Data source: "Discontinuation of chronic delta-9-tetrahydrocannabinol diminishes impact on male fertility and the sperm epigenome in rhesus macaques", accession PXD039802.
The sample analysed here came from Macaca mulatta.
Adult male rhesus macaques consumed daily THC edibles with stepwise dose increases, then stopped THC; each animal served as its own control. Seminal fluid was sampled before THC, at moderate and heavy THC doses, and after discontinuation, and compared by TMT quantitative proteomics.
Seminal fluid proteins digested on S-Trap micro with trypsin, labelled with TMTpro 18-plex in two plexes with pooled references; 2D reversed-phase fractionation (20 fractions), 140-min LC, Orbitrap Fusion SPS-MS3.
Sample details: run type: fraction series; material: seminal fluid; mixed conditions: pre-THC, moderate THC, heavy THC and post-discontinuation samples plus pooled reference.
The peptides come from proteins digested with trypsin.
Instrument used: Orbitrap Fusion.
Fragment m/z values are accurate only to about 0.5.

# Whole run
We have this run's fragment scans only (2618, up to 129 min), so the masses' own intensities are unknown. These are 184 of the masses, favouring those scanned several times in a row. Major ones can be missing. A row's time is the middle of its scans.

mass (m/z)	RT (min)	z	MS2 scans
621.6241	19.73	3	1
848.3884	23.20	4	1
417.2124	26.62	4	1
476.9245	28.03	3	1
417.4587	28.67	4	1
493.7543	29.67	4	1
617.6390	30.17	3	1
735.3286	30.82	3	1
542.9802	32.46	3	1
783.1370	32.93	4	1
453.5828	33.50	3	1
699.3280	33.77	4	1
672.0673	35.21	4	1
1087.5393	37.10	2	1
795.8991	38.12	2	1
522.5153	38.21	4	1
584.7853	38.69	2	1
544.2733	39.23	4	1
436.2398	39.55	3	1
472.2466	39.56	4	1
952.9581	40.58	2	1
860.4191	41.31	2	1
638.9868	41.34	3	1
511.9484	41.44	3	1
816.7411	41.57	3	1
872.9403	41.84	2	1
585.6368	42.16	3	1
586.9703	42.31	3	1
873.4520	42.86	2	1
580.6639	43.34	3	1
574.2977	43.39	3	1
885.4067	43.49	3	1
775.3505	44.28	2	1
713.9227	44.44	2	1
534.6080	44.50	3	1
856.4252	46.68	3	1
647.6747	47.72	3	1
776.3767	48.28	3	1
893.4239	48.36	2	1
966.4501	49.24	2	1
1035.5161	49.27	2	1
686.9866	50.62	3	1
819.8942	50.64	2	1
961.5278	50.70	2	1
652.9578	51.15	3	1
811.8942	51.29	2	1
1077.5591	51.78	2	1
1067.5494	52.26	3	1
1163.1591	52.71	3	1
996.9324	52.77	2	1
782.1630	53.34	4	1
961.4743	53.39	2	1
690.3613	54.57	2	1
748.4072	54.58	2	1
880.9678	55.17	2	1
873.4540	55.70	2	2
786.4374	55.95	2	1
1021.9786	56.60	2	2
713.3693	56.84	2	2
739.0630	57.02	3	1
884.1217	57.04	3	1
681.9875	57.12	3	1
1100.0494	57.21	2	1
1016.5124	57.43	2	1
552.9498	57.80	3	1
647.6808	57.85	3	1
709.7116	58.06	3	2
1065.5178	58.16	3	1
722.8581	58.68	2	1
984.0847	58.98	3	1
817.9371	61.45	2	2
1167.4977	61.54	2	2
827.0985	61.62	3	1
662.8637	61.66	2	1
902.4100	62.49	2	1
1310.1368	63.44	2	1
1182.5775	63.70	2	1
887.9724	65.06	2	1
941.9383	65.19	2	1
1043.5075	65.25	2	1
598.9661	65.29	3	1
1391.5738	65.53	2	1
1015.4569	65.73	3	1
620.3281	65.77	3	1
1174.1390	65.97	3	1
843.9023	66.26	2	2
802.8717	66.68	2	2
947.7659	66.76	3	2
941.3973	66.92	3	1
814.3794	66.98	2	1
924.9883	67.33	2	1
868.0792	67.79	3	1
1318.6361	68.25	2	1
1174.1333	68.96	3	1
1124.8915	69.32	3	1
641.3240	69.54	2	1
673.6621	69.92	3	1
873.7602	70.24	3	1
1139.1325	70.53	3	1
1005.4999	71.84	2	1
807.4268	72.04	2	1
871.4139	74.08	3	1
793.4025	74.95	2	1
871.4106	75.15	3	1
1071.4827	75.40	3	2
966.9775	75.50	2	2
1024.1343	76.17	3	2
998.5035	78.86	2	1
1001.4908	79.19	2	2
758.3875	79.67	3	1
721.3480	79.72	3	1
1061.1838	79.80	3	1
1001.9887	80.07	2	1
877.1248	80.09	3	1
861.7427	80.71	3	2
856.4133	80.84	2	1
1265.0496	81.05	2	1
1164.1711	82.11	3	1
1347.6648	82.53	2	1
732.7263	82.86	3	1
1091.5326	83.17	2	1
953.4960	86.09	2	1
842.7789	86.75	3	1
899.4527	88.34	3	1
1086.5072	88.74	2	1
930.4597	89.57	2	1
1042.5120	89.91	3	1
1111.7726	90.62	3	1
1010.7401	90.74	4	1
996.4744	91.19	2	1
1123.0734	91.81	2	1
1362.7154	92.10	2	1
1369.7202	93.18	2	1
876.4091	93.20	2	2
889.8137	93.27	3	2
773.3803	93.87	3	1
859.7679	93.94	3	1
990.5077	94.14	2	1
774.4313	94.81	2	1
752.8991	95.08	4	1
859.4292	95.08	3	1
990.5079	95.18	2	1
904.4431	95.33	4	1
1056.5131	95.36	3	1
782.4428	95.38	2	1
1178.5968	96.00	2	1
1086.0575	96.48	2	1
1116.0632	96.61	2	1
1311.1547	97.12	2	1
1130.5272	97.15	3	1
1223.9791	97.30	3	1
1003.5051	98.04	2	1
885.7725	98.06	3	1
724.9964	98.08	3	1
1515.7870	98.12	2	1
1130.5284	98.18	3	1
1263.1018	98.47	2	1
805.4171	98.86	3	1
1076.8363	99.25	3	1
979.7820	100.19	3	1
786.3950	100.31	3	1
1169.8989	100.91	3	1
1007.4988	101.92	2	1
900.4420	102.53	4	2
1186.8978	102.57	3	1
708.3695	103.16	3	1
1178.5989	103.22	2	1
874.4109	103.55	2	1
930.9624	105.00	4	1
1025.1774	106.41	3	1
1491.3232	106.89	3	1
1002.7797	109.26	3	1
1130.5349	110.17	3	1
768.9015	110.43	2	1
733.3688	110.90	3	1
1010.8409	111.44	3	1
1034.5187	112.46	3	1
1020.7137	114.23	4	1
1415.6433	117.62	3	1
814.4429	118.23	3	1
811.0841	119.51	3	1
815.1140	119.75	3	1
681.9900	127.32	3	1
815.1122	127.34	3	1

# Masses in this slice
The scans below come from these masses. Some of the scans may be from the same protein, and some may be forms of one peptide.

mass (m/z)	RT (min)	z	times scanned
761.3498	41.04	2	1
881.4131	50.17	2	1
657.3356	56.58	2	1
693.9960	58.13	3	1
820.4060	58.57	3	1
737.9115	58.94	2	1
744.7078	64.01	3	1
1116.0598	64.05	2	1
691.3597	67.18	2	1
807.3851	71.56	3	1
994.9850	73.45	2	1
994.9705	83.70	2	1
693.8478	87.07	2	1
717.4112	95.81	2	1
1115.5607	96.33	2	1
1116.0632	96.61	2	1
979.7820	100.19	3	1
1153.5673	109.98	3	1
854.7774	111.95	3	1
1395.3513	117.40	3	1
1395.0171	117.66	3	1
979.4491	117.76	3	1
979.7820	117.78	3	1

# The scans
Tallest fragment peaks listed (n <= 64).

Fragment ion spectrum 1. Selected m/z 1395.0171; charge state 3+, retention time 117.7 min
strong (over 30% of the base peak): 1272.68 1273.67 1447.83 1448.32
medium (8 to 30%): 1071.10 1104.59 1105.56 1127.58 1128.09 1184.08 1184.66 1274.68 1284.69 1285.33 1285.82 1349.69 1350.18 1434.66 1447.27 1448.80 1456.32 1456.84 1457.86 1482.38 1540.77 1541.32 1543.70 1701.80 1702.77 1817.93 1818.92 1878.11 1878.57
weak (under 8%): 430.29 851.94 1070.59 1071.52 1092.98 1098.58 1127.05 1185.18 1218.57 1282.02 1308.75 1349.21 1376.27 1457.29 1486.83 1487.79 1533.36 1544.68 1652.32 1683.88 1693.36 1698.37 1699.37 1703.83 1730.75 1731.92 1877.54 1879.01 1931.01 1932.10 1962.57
Best candidate: [TMTpro]-LHDNENAWSGDSAPVELILSDETLPAPEFTAEPASR
P(correct): 90%
Other possibilities: none
Protein: Alpha-1-B glycoprotein (A1BG, F7FJQ0)
Ions assigned: 430.29 [y4], 1098.58 [b7], 1104.59 [y10], 1105.56 [y10 isotope], 1127.05 [b18++], 1184.08 [b19++ or y22-H2O++], 1272.68 [y12], 1273.67 [y12 isotope], 1284.69 [b8 or b21++], 1349.21 [b22++], 1447.27 [b24-H2O++], 1456.32 [b24++], 1486.83 [y14], 1543.70 [b11], 1544.68 [b11 isotope], 1683.88 [b13-H2O], 1701.80 [b13], 1702.77 [b13 isotope], 1730.75 [y16], 1731.92 [y16 isotope], 1817.93 [y17], 1818.92 [y17 isotope], 1877.54 [b32++], 1931.01 [y18], 1932.10 [y18 isotope]

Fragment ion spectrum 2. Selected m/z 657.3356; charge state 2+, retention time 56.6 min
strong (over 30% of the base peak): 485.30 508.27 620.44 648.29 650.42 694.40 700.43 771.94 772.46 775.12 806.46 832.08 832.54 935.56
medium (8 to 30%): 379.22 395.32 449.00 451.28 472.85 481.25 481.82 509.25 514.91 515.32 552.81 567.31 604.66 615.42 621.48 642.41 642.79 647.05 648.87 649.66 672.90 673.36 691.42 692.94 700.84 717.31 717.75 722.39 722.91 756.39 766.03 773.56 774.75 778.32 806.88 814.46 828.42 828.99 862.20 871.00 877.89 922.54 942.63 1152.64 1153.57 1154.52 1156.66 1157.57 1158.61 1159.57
Best candidate: [TMTpro]-SLDADEFGR
P(correct): 95%
Other possibilities: none
Protein: Calcyphosin (CAPS, A0A5F7ZLB5)
Ions assigned: 379.22 [y3], 508.27 [y4], 509.25 [y4 isotope], 620.44 [b3], 621.48 [b3 isotope], 648.29 [precursor-H2O++], 673.36 [b4-H2O], 691.42 [b4], 694.40 [y6], 806.46 [b5], 922.54 [y8], 935.56 [b6]

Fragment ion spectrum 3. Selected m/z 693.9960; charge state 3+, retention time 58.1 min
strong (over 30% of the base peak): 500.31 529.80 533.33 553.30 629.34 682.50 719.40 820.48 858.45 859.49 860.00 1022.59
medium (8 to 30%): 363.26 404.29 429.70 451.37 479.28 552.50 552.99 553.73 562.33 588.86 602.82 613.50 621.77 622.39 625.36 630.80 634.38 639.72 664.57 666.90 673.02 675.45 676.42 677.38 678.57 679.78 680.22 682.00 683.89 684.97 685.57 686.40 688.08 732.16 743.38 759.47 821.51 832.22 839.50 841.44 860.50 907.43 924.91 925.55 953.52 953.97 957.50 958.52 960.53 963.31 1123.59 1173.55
Best candidate: [TMTpro]-VEWTSDTVDNEHMGR
P(correct): 99%
Other possibilities: none
Protein: E3 ubiquitin-protein ligase PPP1R11 (PPP1R11, Q5TM51)
Ions assigned: 363.26 [y3], 404.29 [b1], 429.70 [y7++], 479.28 [y8++], 500.31 [y4], 529.80 [y9++], 533.33 [b2], 553.30 [b7-H2O++], 562.33 [b7++], 629.34 [y5], 630.80 [y11++], 688.08 [precursor-H2O+++], 719.40 [b3], 743.38 [y6], 820.48 [b4], 821.51 [b4 isotope], 858.45 [y7], 924.91 [b13++], 953.52 [b14++], 957.50 [y8], 1022.59 [b6], 1123.59 [b7], 1173.55 [y10]

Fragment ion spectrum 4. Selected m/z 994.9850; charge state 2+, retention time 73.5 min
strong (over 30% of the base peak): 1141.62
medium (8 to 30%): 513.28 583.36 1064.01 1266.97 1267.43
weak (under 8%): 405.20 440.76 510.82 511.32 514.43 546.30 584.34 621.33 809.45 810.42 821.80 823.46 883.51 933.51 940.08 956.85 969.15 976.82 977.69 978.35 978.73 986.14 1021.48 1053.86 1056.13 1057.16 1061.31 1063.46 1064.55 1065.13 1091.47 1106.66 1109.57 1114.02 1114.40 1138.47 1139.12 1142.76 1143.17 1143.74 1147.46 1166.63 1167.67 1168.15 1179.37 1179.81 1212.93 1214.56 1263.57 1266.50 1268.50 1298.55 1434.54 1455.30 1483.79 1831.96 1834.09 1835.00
Best candidate: [TMTpro]-FGSTADALVSDDETTR
P(correct): 30%
Other possibilities: none
Protein: Transport and Golgi organization protein 1 homolog (MIA3, F7G9R8), if the peptide is right
Ions assigned: 621.33 [y5], 823.46 [y7], 883.51 [b6], 986.14 [precursor-H2O++], 1106.66 [y10], 1166.63 [b9], 1483.79 [b12]

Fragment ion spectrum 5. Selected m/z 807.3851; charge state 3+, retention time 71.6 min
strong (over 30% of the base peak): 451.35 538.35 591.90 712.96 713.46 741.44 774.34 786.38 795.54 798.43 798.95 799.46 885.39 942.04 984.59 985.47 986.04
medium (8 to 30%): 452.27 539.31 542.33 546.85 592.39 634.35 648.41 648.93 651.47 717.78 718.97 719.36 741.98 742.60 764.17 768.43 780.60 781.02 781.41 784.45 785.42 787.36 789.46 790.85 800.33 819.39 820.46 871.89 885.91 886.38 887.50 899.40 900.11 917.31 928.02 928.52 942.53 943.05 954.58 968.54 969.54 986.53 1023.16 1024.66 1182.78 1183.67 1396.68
Best candidate: [TMTpro]-EGC[Carbamidomethyl]FGEPDAEDEELSK[TMTpro]
P(correct): 90%
Other possibilities: none
Protein: Chromosome 20 C16orf89 homolog (C20H16orf89, A0A5F7Z7T4)
Ions assigned: 451.35 [y1], 452.27 [y1 isotope], 538.35 [y2], 539.31 [y2 isotope], 651.47 [y3], 718.97 [y10++], 780.60 [y4], 798.43 [b4], 885.39 [b13++ or y13++], 942.04 [b14++], 984.59 [b6], 1024.66 [y6], 1396.68 [b10]

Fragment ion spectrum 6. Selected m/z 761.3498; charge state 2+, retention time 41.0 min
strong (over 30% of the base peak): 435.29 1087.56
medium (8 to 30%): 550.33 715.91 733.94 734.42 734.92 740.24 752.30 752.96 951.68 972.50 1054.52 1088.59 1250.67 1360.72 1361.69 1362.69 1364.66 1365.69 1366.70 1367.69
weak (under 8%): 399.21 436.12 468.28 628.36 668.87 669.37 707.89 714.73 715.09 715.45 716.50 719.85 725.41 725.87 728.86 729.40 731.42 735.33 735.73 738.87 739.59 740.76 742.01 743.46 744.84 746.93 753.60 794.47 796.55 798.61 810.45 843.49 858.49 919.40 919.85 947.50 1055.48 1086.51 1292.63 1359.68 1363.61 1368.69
Best candidate: [TMTpro]-YC[Carbamidomethyl]QSEDYPR
P(correct): 98%
Other possibilities: none
Protein: Epididymal sperm-binding protein 1 (ELSPBP1, D1YSI4)
Ions assigned: 435.29 [y3], 436.12 [y3 isotope], 468.28 [b1], 550.33 [y4], 628.36 [b2], 752.30 [precursor-H2O++], 843.49 [b4], 972.50 [b5], 1054.52 [y8], 1055.48 [y8 isotope], 1087.56 [b6], 1088.59 [b6 isotope], 1250.67 [b7]

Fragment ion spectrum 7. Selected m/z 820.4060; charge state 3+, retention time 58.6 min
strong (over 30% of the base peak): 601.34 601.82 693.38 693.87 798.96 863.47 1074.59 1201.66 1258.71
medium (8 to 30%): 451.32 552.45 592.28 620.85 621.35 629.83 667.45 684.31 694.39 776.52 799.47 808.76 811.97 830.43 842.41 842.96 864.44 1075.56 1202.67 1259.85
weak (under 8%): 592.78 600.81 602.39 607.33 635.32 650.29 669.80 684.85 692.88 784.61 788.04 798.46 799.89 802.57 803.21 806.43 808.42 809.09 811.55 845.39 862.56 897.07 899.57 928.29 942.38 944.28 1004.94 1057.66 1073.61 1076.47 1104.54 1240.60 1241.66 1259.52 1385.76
Best candidate: [TMTpro]-EDLNSPNPSPGGC[Carbamidomethyl]YDTK[TMTpro]
P(correct): 99%
Other possibilities: none
Protein: Phospholipase B-like (PLBD1, F6TC57)
Ions assigned: 451.32 [y1], 552.45 [y2], 601.34 [y8++], 620.85 [b9-H2O++], 629.83 [b9++], 667.45 [y3], 684.31 [y10-H2O++], 693.38 [y10++], 776.52 [b4], 798.96 [y12++], 806.43 [b13-H2O++], 830.43 [y4], 842.41 [y13++], 845.39 [b5-H2O], 863.47 [b5], 864.44 [b5 isotope], 897.07 [b14++], 899.57 [y14++], 1057.66 [b7-NH3], 1074.59 [b7], 1075.56 [b7 isotope], 1104.54 [y7], 1201.66 [y8], 1202.67 [y8 isotope], 1241.66 [b9-NH3], 1258.71 [b9], 1259.52 [b9 isotope], 1385.76 [y10]

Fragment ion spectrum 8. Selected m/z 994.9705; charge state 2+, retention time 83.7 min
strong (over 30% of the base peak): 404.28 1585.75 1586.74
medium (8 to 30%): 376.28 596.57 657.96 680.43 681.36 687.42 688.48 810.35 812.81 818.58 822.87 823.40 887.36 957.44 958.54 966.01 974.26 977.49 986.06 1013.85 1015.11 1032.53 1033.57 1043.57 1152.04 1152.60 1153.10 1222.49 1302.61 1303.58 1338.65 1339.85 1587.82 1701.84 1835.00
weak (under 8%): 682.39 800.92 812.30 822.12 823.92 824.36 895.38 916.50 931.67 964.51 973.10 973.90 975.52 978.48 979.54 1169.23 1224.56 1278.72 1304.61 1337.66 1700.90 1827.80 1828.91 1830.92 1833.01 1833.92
Best candidate: [TMTpro]-VPADETDFVC[Carbamidomethyl]FDGGR
P(correct): 90%
Other possibilities: none
Protein: Transport and Golgi organization protein 1 homolog (MIA3, F7G9R8)
Ions assigned: 376.28 [a1], 404.28 [b1 or y4], 687.42 [b4], 688.48 [b4 isotope], 810.35 [y7], 957.44 [y8], 958.54 [y8 isotope], 986.06 [precursor-H2O++], 1032.53 [b7], 1033.57 [b7 isotope], 1278.72 [b9], 1302.61 [y11], 1303.58 [y11 isotope], 1585.75 [y14 or b11], 1700.90 [b12]

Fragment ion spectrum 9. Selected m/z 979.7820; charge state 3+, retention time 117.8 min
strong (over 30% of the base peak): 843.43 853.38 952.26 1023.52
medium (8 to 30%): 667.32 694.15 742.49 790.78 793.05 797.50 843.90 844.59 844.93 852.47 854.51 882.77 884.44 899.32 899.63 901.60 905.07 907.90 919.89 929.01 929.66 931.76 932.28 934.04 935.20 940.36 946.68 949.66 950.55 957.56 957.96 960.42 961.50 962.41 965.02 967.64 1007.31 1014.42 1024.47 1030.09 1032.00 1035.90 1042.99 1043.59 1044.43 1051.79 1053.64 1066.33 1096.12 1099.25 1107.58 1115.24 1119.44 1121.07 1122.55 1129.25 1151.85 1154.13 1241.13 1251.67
Best candidate: [TMTpro]-ESFEGQMTEDNIEVGIC[Carbamidomethyl]NEAGFR at M+1
P(correct): 85%
Other possibilities: none
Protein: Proteasome subunit alpha type (PSMA2, A0A1D5QZ56)
Ions assigned: 797.50 [b4 or y14++], 843.43 [b12++], 853.38 [y7], 907.90 [b13++], 957.56 [b14++], 1023.52 [y9], 1024.47 [y9 isotope], 1122.55 [y10 or b17++], 1251.67 [y11]

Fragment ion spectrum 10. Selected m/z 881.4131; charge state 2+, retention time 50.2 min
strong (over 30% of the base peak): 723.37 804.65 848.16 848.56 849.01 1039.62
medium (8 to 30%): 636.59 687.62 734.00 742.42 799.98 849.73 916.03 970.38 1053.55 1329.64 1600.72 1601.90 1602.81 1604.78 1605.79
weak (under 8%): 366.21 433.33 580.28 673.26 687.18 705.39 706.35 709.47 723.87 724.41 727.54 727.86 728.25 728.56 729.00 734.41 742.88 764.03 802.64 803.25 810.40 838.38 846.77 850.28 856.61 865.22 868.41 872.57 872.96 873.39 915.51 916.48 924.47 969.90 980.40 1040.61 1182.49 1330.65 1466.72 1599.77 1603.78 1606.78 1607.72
Best candidate: [TMTpro]-QFETNDQC[Carbamidomethyl]RPY
P(correct): 99%
Other possibilities: none
Protein: Sulfate transporter (SLC26A2, A0A5F7ZUI7)
Ions assigned: 433.33 [b1], 580.28 [b2], 705.39 [y5-H2O], 709.47 [b3], 723.37 [y5], 742.42 [b9++], 810.40 [b4], 838.38 [y6], 872.57 [precursor-H2O++], 924.47 [b5], 1039.62 [b6], 1040.61 [b6 isotope], 1053.55 [y8], 1182.49 [y9], 1329.64 [y10], 1330.65 [y10 isotope], 1466.72 [b9-NH3]

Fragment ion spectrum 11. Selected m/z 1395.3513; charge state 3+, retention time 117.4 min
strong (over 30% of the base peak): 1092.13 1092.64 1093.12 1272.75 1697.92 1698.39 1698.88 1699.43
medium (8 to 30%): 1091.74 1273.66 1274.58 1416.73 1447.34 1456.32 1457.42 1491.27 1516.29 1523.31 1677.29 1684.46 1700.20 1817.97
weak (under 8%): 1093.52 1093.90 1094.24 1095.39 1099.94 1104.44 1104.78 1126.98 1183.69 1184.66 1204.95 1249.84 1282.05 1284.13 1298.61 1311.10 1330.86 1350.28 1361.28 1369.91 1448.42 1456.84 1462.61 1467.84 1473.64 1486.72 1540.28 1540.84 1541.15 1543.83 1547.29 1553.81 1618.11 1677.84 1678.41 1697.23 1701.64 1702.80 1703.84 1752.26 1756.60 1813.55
Best candidate: [TMTpro]-LHDNENAWSGDSAPVELILSDETLPAPEFTAEPASR at M+1
P(correct): 35%
Other possibilities: none
Protein: Alpha-1-B glycoprotein (A1BG, F7FJQ0), if the peptide is right
Ions assigned: 1104.44 [y10], 1183.69 [b19++], 1272.75 [y12], 1273.66 [y12 isotope], 1447.34 [b24-H2O++], 1456.32 [b24++], 1486.72 [y14], 1540.28 [b26++], 1701.64 [b13], 1817.97 [y17]

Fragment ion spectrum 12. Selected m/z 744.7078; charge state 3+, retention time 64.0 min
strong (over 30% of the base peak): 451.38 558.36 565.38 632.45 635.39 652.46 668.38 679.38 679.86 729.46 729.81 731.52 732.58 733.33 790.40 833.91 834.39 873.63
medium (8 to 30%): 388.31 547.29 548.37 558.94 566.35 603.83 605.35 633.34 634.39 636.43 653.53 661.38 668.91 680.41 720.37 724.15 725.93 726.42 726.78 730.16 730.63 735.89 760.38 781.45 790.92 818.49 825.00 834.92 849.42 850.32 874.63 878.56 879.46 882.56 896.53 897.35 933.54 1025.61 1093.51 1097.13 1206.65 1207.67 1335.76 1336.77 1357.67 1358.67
Best candidate: [TMTpro]-NNVVSDC[Carbamidomethyl]LEDESNK[TMTpro] at M+1
P(correct): 99%
Other possibilities: none
Protein: Epididymal sperm-binding protein 1 (ELSPBP1, D1YSI4)
Ions assigned: 451.38 [y1], 547.29 [b7++], 548.37 [y2-NH3], 565.38 [y2], 566.35 [y2 isotope], 603.83 [b8++], 632.45 [b3], 633.34 [b3 isotope], 634.39 [y3-H2O], 635.39 [y3-NH3], 636.43 [y3-NH3 isotope], 652.46 [y3], 653.53 [y3 isotope], 668.38 [b9++], 725.93 [b10++], 731.52 [b4], 781.45 [y4], 790.40 [b11++], 818.49 [b5], 825.00 [b12-H2O++], 833.91 [b12++], 896.53 [y5], 897.35 [y5 isotope], 933.54 [b6], 1025.61 [y6], 1093.51 [b7], 1206.65 [b8], 1207.67 [b8 isotope], 1335.76 [b9], 1336.77 [b9 isotope]

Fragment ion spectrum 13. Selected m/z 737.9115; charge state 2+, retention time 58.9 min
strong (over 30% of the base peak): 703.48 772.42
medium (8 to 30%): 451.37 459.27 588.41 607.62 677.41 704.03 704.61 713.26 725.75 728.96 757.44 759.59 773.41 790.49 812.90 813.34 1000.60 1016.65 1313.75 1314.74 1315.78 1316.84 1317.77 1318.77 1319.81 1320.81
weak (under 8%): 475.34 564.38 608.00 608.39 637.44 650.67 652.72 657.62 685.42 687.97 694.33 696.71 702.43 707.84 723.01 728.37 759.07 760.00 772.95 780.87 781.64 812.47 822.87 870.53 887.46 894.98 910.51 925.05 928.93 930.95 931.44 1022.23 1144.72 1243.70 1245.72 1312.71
Best candidate: [TMTpro]-GLIDSPEGAVGR
P(correct): 99%
Other possibilities: none
Protein: Deoxyribonuclease-2-alpha (DNASE2, F6YXJ2)
Ions assigned: 459.27 [y5], 475.34 [b2], 588.41 [b3 or y6], 703.48 [b4], 728.96 [precursor-H2O++], 772.42 [y8], 790.49 [b5], 1000.60 [y10], 1016.65 [b7], 1144.72 [b9], 1243.70 [b10]

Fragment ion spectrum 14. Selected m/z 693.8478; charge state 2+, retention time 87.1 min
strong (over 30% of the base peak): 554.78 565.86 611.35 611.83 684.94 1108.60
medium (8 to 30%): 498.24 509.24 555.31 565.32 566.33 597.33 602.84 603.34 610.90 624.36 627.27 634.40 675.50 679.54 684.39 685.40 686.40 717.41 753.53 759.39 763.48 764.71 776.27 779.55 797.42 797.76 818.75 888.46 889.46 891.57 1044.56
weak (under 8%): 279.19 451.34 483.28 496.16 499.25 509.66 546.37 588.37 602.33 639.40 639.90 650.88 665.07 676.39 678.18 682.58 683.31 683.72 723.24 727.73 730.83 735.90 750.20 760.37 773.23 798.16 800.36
Best candidate: [TMTpro]-SIEEQGC[Carbamidomethyl]LF
P(correct): 90%
Other possibilities: none
Protein: Torsin A interacting protein 2 (TOR1AIP2, F7CN35)
Ions assigned: 279.19 [y2], 496.16 [y4], 624.36 [y5], 634.40 [b3], 684.94 [precursor-H2O++], 753.53 [y6], 763.48 [b4], 891.57 [b5], 1108.60 [b7]

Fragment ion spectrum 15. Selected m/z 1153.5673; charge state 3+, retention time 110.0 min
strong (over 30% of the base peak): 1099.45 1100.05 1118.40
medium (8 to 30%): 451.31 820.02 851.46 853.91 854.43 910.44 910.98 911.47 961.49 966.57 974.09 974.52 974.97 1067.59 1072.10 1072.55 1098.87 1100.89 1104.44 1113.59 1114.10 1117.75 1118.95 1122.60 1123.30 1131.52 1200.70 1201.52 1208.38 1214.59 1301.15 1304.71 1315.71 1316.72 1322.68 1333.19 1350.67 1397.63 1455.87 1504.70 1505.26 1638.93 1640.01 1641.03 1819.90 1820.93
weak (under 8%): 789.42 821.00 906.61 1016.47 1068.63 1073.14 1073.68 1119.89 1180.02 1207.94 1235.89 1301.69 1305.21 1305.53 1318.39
Best candidate: [TMTpro]-EHEEN[Deamidated]QEDFDELPLLTFTDGEDVK[TMTpro]
P(correct): 45%
Other possibilities: [TMTpro]-EHEENQ[Deamidated]EDFDELPLLTFTDGEDVK[TMTpro], 30%
These differ only in where the modification sits.
Protein: Transport and Golgi organization protein 1 homolog (MIA3, F7G9R8), if the peptide is right
Ions assigned for the first candidate: 451.31 [y1], 820.02 [y12++], 851.46 [y5], 854.43 [b11++], 910.98 [b12++], 966.57 [y6], 1067.59 [y7], 1068.63 [y7 isotope], 1072.10 [y16++], 1072.55 [b6 or b15++], 1114.10 [b16-H2O++], 1123.30 [b16++], 1214.59 [y8], 1304.71 [b19++], 1315.71 [y9], 1333.19 [b20++], 1397.63 [b21++], 1638.93 [y12], 1640.01 [y12 isotope], 1820.93 [b12]

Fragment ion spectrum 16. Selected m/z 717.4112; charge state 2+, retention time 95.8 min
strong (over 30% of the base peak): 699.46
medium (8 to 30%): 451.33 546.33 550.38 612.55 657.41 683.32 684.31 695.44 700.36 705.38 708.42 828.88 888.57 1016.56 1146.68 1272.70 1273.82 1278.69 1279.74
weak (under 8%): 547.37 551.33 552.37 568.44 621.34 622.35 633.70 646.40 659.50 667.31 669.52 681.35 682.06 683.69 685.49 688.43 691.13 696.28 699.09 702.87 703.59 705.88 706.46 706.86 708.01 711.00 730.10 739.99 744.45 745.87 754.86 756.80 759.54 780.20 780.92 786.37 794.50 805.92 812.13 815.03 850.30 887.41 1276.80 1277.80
Best candidate: [TMTpro]-IEVLEEELR
P(correct): 80%
Other possibilities: none
Protein: Desmoplakin (DSP, I0FGG7), if the peptide is right
Ions assigned: 546.33 [y4], 646.40 [b3], 657.41 [y5-H2O], 708.42 [precursor-H2O++], 759.54 [b4], 887.41 [y7], 888.57 [b5], 1016.56 [y8], 1146.68 [b7]

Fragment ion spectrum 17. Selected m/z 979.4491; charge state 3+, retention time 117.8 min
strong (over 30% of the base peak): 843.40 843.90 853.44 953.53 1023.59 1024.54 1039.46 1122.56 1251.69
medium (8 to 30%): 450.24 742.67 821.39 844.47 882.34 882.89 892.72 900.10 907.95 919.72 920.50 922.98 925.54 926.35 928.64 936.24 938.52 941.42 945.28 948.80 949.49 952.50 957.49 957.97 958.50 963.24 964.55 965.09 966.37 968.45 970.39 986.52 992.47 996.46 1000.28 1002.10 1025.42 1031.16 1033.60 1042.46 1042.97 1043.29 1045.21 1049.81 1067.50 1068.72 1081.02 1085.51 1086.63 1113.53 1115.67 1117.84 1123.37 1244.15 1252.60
Best candidate: [TMTpro]-ESFEGQMTEDNIEVGIC[Carbamidomethyl]NEAGFR
P(correct): 90%
Other possibilities: none
Protein: Proteasome subunit alpha type (PSMA2, A0A1D5QZ56)
Ions assigned: 450.24 [y4], 843.40 [b12++], 853.44 [y7], 907.95 [b13++], 949.49 [y8-NH3], 957.49 [b14++], 964.55 [b6-H2O], 966.37 [y8], 1023.59 [y9], 1024.54 [y9 isotope], 1113.53 [b7 or b17-H2O++], 1122.56 [y10], 1123.37 [y10 isotope], 1244.15 [b19++], 1251.69 [y11], 1252.60 [y11 isotope]

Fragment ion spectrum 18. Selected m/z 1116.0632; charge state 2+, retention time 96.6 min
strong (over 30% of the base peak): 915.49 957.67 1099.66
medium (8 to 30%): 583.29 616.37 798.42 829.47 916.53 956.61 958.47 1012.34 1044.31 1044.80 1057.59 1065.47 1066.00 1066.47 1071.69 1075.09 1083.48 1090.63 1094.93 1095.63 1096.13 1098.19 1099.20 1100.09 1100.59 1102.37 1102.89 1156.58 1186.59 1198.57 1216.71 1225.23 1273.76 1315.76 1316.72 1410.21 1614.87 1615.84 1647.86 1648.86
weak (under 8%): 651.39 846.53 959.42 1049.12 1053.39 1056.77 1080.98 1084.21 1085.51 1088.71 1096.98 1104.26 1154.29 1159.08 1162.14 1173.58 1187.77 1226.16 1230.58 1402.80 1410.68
Best candidate: [TMTpro]-YDFVEVEEPSDGTILGR at M+1
P(correct): 90%
Other possibilities: none
Protein: Platelet-derived growth factor C (PDGFC, A0A5F8ACQ3)
Ions assigned: 583.29 [b2], 616.37 [y6], 829.47 [b4], 915.49 [y9], 916.53 [y9 isotope], 958.47 [b5], 959.42 [b5 isotope], 1057.59 [b6], 1156.58 [y11-NH3], 1173.58 [y11], 1186.59 [b7], 1187.77 [b7 isotope], 1315.76 [b8], 1316.72 [b8 isotope], 1614.87 [b11], 1615.84 [b11 isotope], 1647.86 [y15], 1648.86 [y15 isotope]

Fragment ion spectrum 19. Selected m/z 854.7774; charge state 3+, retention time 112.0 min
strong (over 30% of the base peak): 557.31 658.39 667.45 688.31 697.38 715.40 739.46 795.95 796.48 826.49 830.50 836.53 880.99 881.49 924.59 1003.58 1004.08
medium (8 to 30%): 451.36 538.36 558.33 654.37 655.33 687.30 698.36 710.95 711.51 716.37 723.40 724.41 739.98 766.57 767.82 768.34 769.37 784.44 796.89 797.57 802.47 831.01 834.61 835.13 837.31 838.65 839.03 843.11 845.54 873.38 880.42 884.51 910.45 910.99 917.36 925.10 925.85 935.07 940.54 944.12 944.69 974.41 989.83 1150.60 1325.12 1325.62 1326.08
Best candidate: [TMTpro]-GSLDDTEADVLGLVASGTPDVAR
P(correct): 90%
Other possibilities: none
Protein: Gamma-glutamyltransferase 6 (GGT6, F6U6A4)
Ions assigned: 557.31 [y5], 558.33 [y5 isotope], 658.39 [y6], 710.95 [b11++], 715.40 [y7], 716.37 [y7 isotope], 739.46 [b12++], 784.44 [y8-H2O], 795.95 [b13++], 802.47 [y8], 836.53 [b14-H2O++], 845.54 [b14++], 873.38 [y9], 880.99 [b15++], 924.59 [b16++], 1003.58 [b18++]

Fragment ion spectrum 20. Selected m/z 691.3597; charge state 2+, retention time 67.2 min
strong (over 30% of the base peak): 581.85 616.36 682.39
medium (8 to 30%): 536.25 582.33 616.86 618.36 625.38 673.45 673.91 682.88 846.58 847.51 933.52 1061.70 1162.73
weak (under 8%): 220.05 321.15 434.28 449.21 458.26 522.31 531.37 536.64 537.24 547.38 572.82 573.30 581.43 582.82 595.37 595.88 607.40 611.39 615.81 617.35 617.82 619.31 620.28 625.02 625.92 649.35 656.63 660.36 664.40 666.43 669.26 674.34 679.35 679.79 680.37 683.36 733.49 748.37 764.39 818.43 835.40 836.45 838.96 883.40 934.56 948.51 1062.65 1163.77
Best candidate: no confident match

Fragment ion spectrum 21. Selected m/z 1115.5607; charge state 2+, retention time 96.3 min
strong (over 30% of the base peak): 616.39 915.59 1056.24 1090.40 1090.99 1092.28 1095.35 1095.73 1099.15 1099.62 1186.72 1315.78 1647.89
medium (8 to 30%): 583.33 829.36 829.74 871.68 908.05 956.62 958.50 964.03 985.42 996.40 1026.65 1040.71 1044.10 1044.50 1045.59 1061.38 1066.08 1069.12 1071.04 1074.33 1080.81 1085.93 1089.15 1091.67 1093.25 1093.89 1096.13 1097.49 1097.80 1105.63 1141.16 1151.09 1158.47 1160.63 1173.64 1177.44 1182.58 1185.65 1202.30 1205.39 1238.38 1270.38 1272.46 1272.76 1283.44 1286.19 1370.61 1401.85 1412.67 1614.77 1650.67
Best candidate: [TMTpro]-YDFVEVEEPSDGTILGR
P(correct): 99%
Other possibilities: none
Protein: Platelet-derived growth factor C (PDGFC, A0A5F8ACQ3)
Ions assigned: 583.33 [b2], 616.39 [y6], 829.36 [b4], 915.59 [y9], 958.50 [b5], 1026.65 [y10-H2O], 1044.50 [y10], 1173.64 [y11], 1186.72 [b7], 1272.76 [y12], 1315.78 [b8], 1401.85 [y13], 1412.67 [b9], 1614.77 [b11], 1647.89 [y15]

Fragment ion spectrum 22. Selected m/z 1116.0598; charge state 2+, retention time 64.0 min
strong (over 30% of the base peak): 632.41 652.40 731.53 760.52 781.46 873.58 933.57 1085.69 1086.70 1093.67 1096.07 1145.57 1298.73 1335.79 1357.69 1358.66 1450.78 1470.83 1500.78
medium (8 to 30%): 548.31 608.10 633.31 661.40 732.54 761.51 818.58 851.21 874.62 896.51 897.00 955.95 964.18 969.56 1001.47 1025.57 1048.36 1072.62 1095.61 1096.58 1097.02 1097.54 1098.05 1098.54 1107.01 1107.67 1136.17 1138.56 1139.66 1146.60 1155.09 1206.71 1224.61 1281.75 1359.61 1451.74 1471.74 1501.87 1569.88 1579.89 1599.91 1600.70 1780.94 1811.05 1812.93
Best candidate: [TMTpro]-NNVVSDC[Carbamidomethyl]LEDESNK[TMTpro]
P(correct): 99%
Other possibilities: none
Protein: Epididymal sperm-binding protein 1 (ELSPBP1, D1YSI4)
Ions assigned: 632.41 [b3], 633.31 [b3 isotope], 652.40 [y3], 731.53 [b4], 732.54 [b4 isotope], 781.46 [y4], 818.58 [b5], 896.51 [y5], 933.57 [b6], 1025.57 [y6], 1093.67 [b7], 1107.01 [precursor-H2O++], 1138.56 [y7], 1139.66 [y7 isotope], 1206.71 [b8], 1298.73 [y8], 1335.79 [b9], 1450.78 [b10], 1451.74 [b10 isotope], 1500.78 [y10], 1501.87 [y10 isotope], 1579.89 [b11], 1599.91 [y11], 1780.94 [b13], 1812.93 [y13]

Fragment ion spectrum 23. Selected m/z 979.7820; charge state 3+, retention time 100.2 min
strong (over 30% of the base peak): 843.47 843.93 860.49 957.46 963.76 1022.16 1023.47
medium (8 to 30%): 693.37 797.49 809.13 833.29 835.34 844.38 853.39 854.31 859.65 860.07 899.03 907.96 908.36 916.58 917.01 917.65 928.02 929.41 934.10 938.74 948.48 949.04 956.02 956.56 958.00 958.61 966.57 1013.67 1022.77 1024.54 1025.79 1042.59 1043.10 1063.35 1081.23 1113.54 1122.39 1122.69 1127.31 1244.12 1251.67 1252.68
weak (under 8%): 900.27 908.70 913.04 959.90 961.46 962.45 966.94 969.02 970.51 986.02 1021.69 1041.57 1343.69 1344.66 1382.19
Best candidate: [TMTpro]-ESFEGQMTEDNIEVGIC[Carbamidomethyl]NEAGFR at M+1
P(correct): 85%
Other possibilities: none
Protein: Proteasome subunit alpha type (PSMA2, A0A1D5QZ56)
Ions assigned: 693.37 [y6], 797.49 [b4 or y14++], 843.47 [b12++], 853.39 [y7], 899.03 [b13-H2O++], 907.96 [b13++], 948.48 [y8-H2O or b14-H2O++], 957.46 [b14++], 966.57 [y8], 969.02 [y17-H2O++], 986.02 [b15++], 1023.47 [y9], 1024.54 [y9 isotope], 1113.54 [b7], 1122.39 [y10 or b17++], 1244.12 [b19++], 1251.67 [y11], 1252.68 [y11 isotope], 1343.69 [b9], 1344.66 [b9 isotope]

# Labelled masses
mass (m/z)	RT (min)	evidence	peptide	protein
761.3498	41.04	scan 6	[TMTpro]-YC[Carbamidomethyl]QSEDYPR	ELSPBP1
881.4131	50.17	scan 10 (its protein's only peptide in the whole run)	[TMTpro]-QFETNDQC[Carbamidomethyl]RPY	SLC26A2 (rests on one peptide)
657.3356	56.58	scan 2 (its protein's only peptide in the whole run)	[TMTpro]-SLDADEFGR	CAPS (rests on one peptide)
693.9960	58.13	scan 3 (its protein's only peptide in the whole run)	[TMTpro]-VEWTSDTVDNEHMGR	PPP1R11 (rests on one peptide)
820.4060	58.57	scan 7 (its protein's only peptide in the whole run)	[TMTpro]-EDLNSPNPSPGGC[Carbamidomethyl]YDTK[TMTpro]	PLBD1 (rests on one peptide)
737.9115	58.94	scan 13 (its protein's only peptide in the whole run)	[TMTpro]-GLIDSPEGAVGR	DNASE2 (rests on one peptide)
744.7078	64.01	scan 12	[TMTpro]-NNVVSDC[Carbamidomethyl]LEDESNK[TMTpro] at M+1	ELSPBP1
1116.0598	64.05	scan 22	[TMTpro]-NNVVSDC[Carbamidomethyl]LEDESNK[TMTpro]	ELSPBP1
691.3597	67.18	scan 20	unlabelled	-
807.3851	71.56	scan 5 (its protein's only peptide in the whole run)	[TMTpro]-EGC[Carbamidomethyl]FGEPDAEDEELSK[TMTpro]	C20H16orf89 (rests on one peptide)
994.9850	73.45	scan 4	[TMTpro]-FGSTADALVSDDETTR (only a guess)	MIA3, if the peptide is right
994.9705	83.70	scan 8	[TMTpro]-VPADETDFVC[Carbamidomethyl]FDGGR	MIA3
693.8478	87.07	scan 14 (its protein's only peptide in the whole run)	[TMTpro]-SIEEQGC[Carbamidomethyl]LF	TOR1AIP2 (rests on one peptide)
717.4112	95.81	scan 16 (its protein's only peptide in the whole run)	[TMTpro]-IEVLEEELR (uncertain)	DSP, if the peptide is right (rests on one peptide)
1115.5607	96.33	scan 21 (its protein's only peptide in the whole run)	[TMTpro]-YDFVEVEEPSDGTILGR	PDGFC (rests on one peptide)
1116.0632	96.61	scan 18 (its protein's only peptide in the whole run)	[TMTpro]-YDFVEVEEPSDGTILGR at M+1	PDGFC (rests on one peptide)
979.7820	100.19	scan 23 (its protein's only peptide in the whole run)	[TMTpro]-ESFEGQMTEDNIEVGIC[Carbamidomethyl]NEAGFR at M+1	PSMA2 (rests on one peptide)
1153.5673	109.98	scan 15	[TMTpro]-EHEEN[Deamidated]QEDFDELPLLTFTDGEDVK[TMTpro] (only a guess)	MIA3, if the peptide is right
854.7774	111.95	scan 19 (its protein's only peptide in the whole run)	[TMTpro]-GSLDDTEADVLGLVASGTPDVAR	GGT6 (rests on one peptide)
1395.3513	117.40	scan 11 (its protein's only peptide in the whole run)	[TMTpro]-LHDNENAWSGDSAPVELILSDETLPAPEFTAEPASR at M+1 (only a guess)	A1BG, if the peptide is right (rests on one peptide)
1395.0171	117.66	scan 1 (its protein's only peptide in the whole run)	[TMTpro]-LHDNENAWSGDSAPVELILSDETLPAPEFTAEPASR	A1BG (rests on one peptide)
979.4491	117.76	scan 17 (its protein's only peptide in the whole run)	[TMTpro]-ESFEGQMTEDNIEVGIC[Carbamidomethyl]NEAGFR	PSMA2 (rests on one peptide)
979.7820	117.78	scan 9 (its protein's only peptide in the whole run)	[TMTpro]-ESFEGQMTEDNIEVGIC[Carbamidomethyl]NEAGFR at M+1	PSMA2 (rests on one peptide)

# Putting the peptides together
- Scans 6, 12 and 22: 2 peptides of Epididymal sperm-binding protein 1 (ELSPBP1, D1YSI4). These scans cover residues 65-73 and 137-150 of its 223 residues.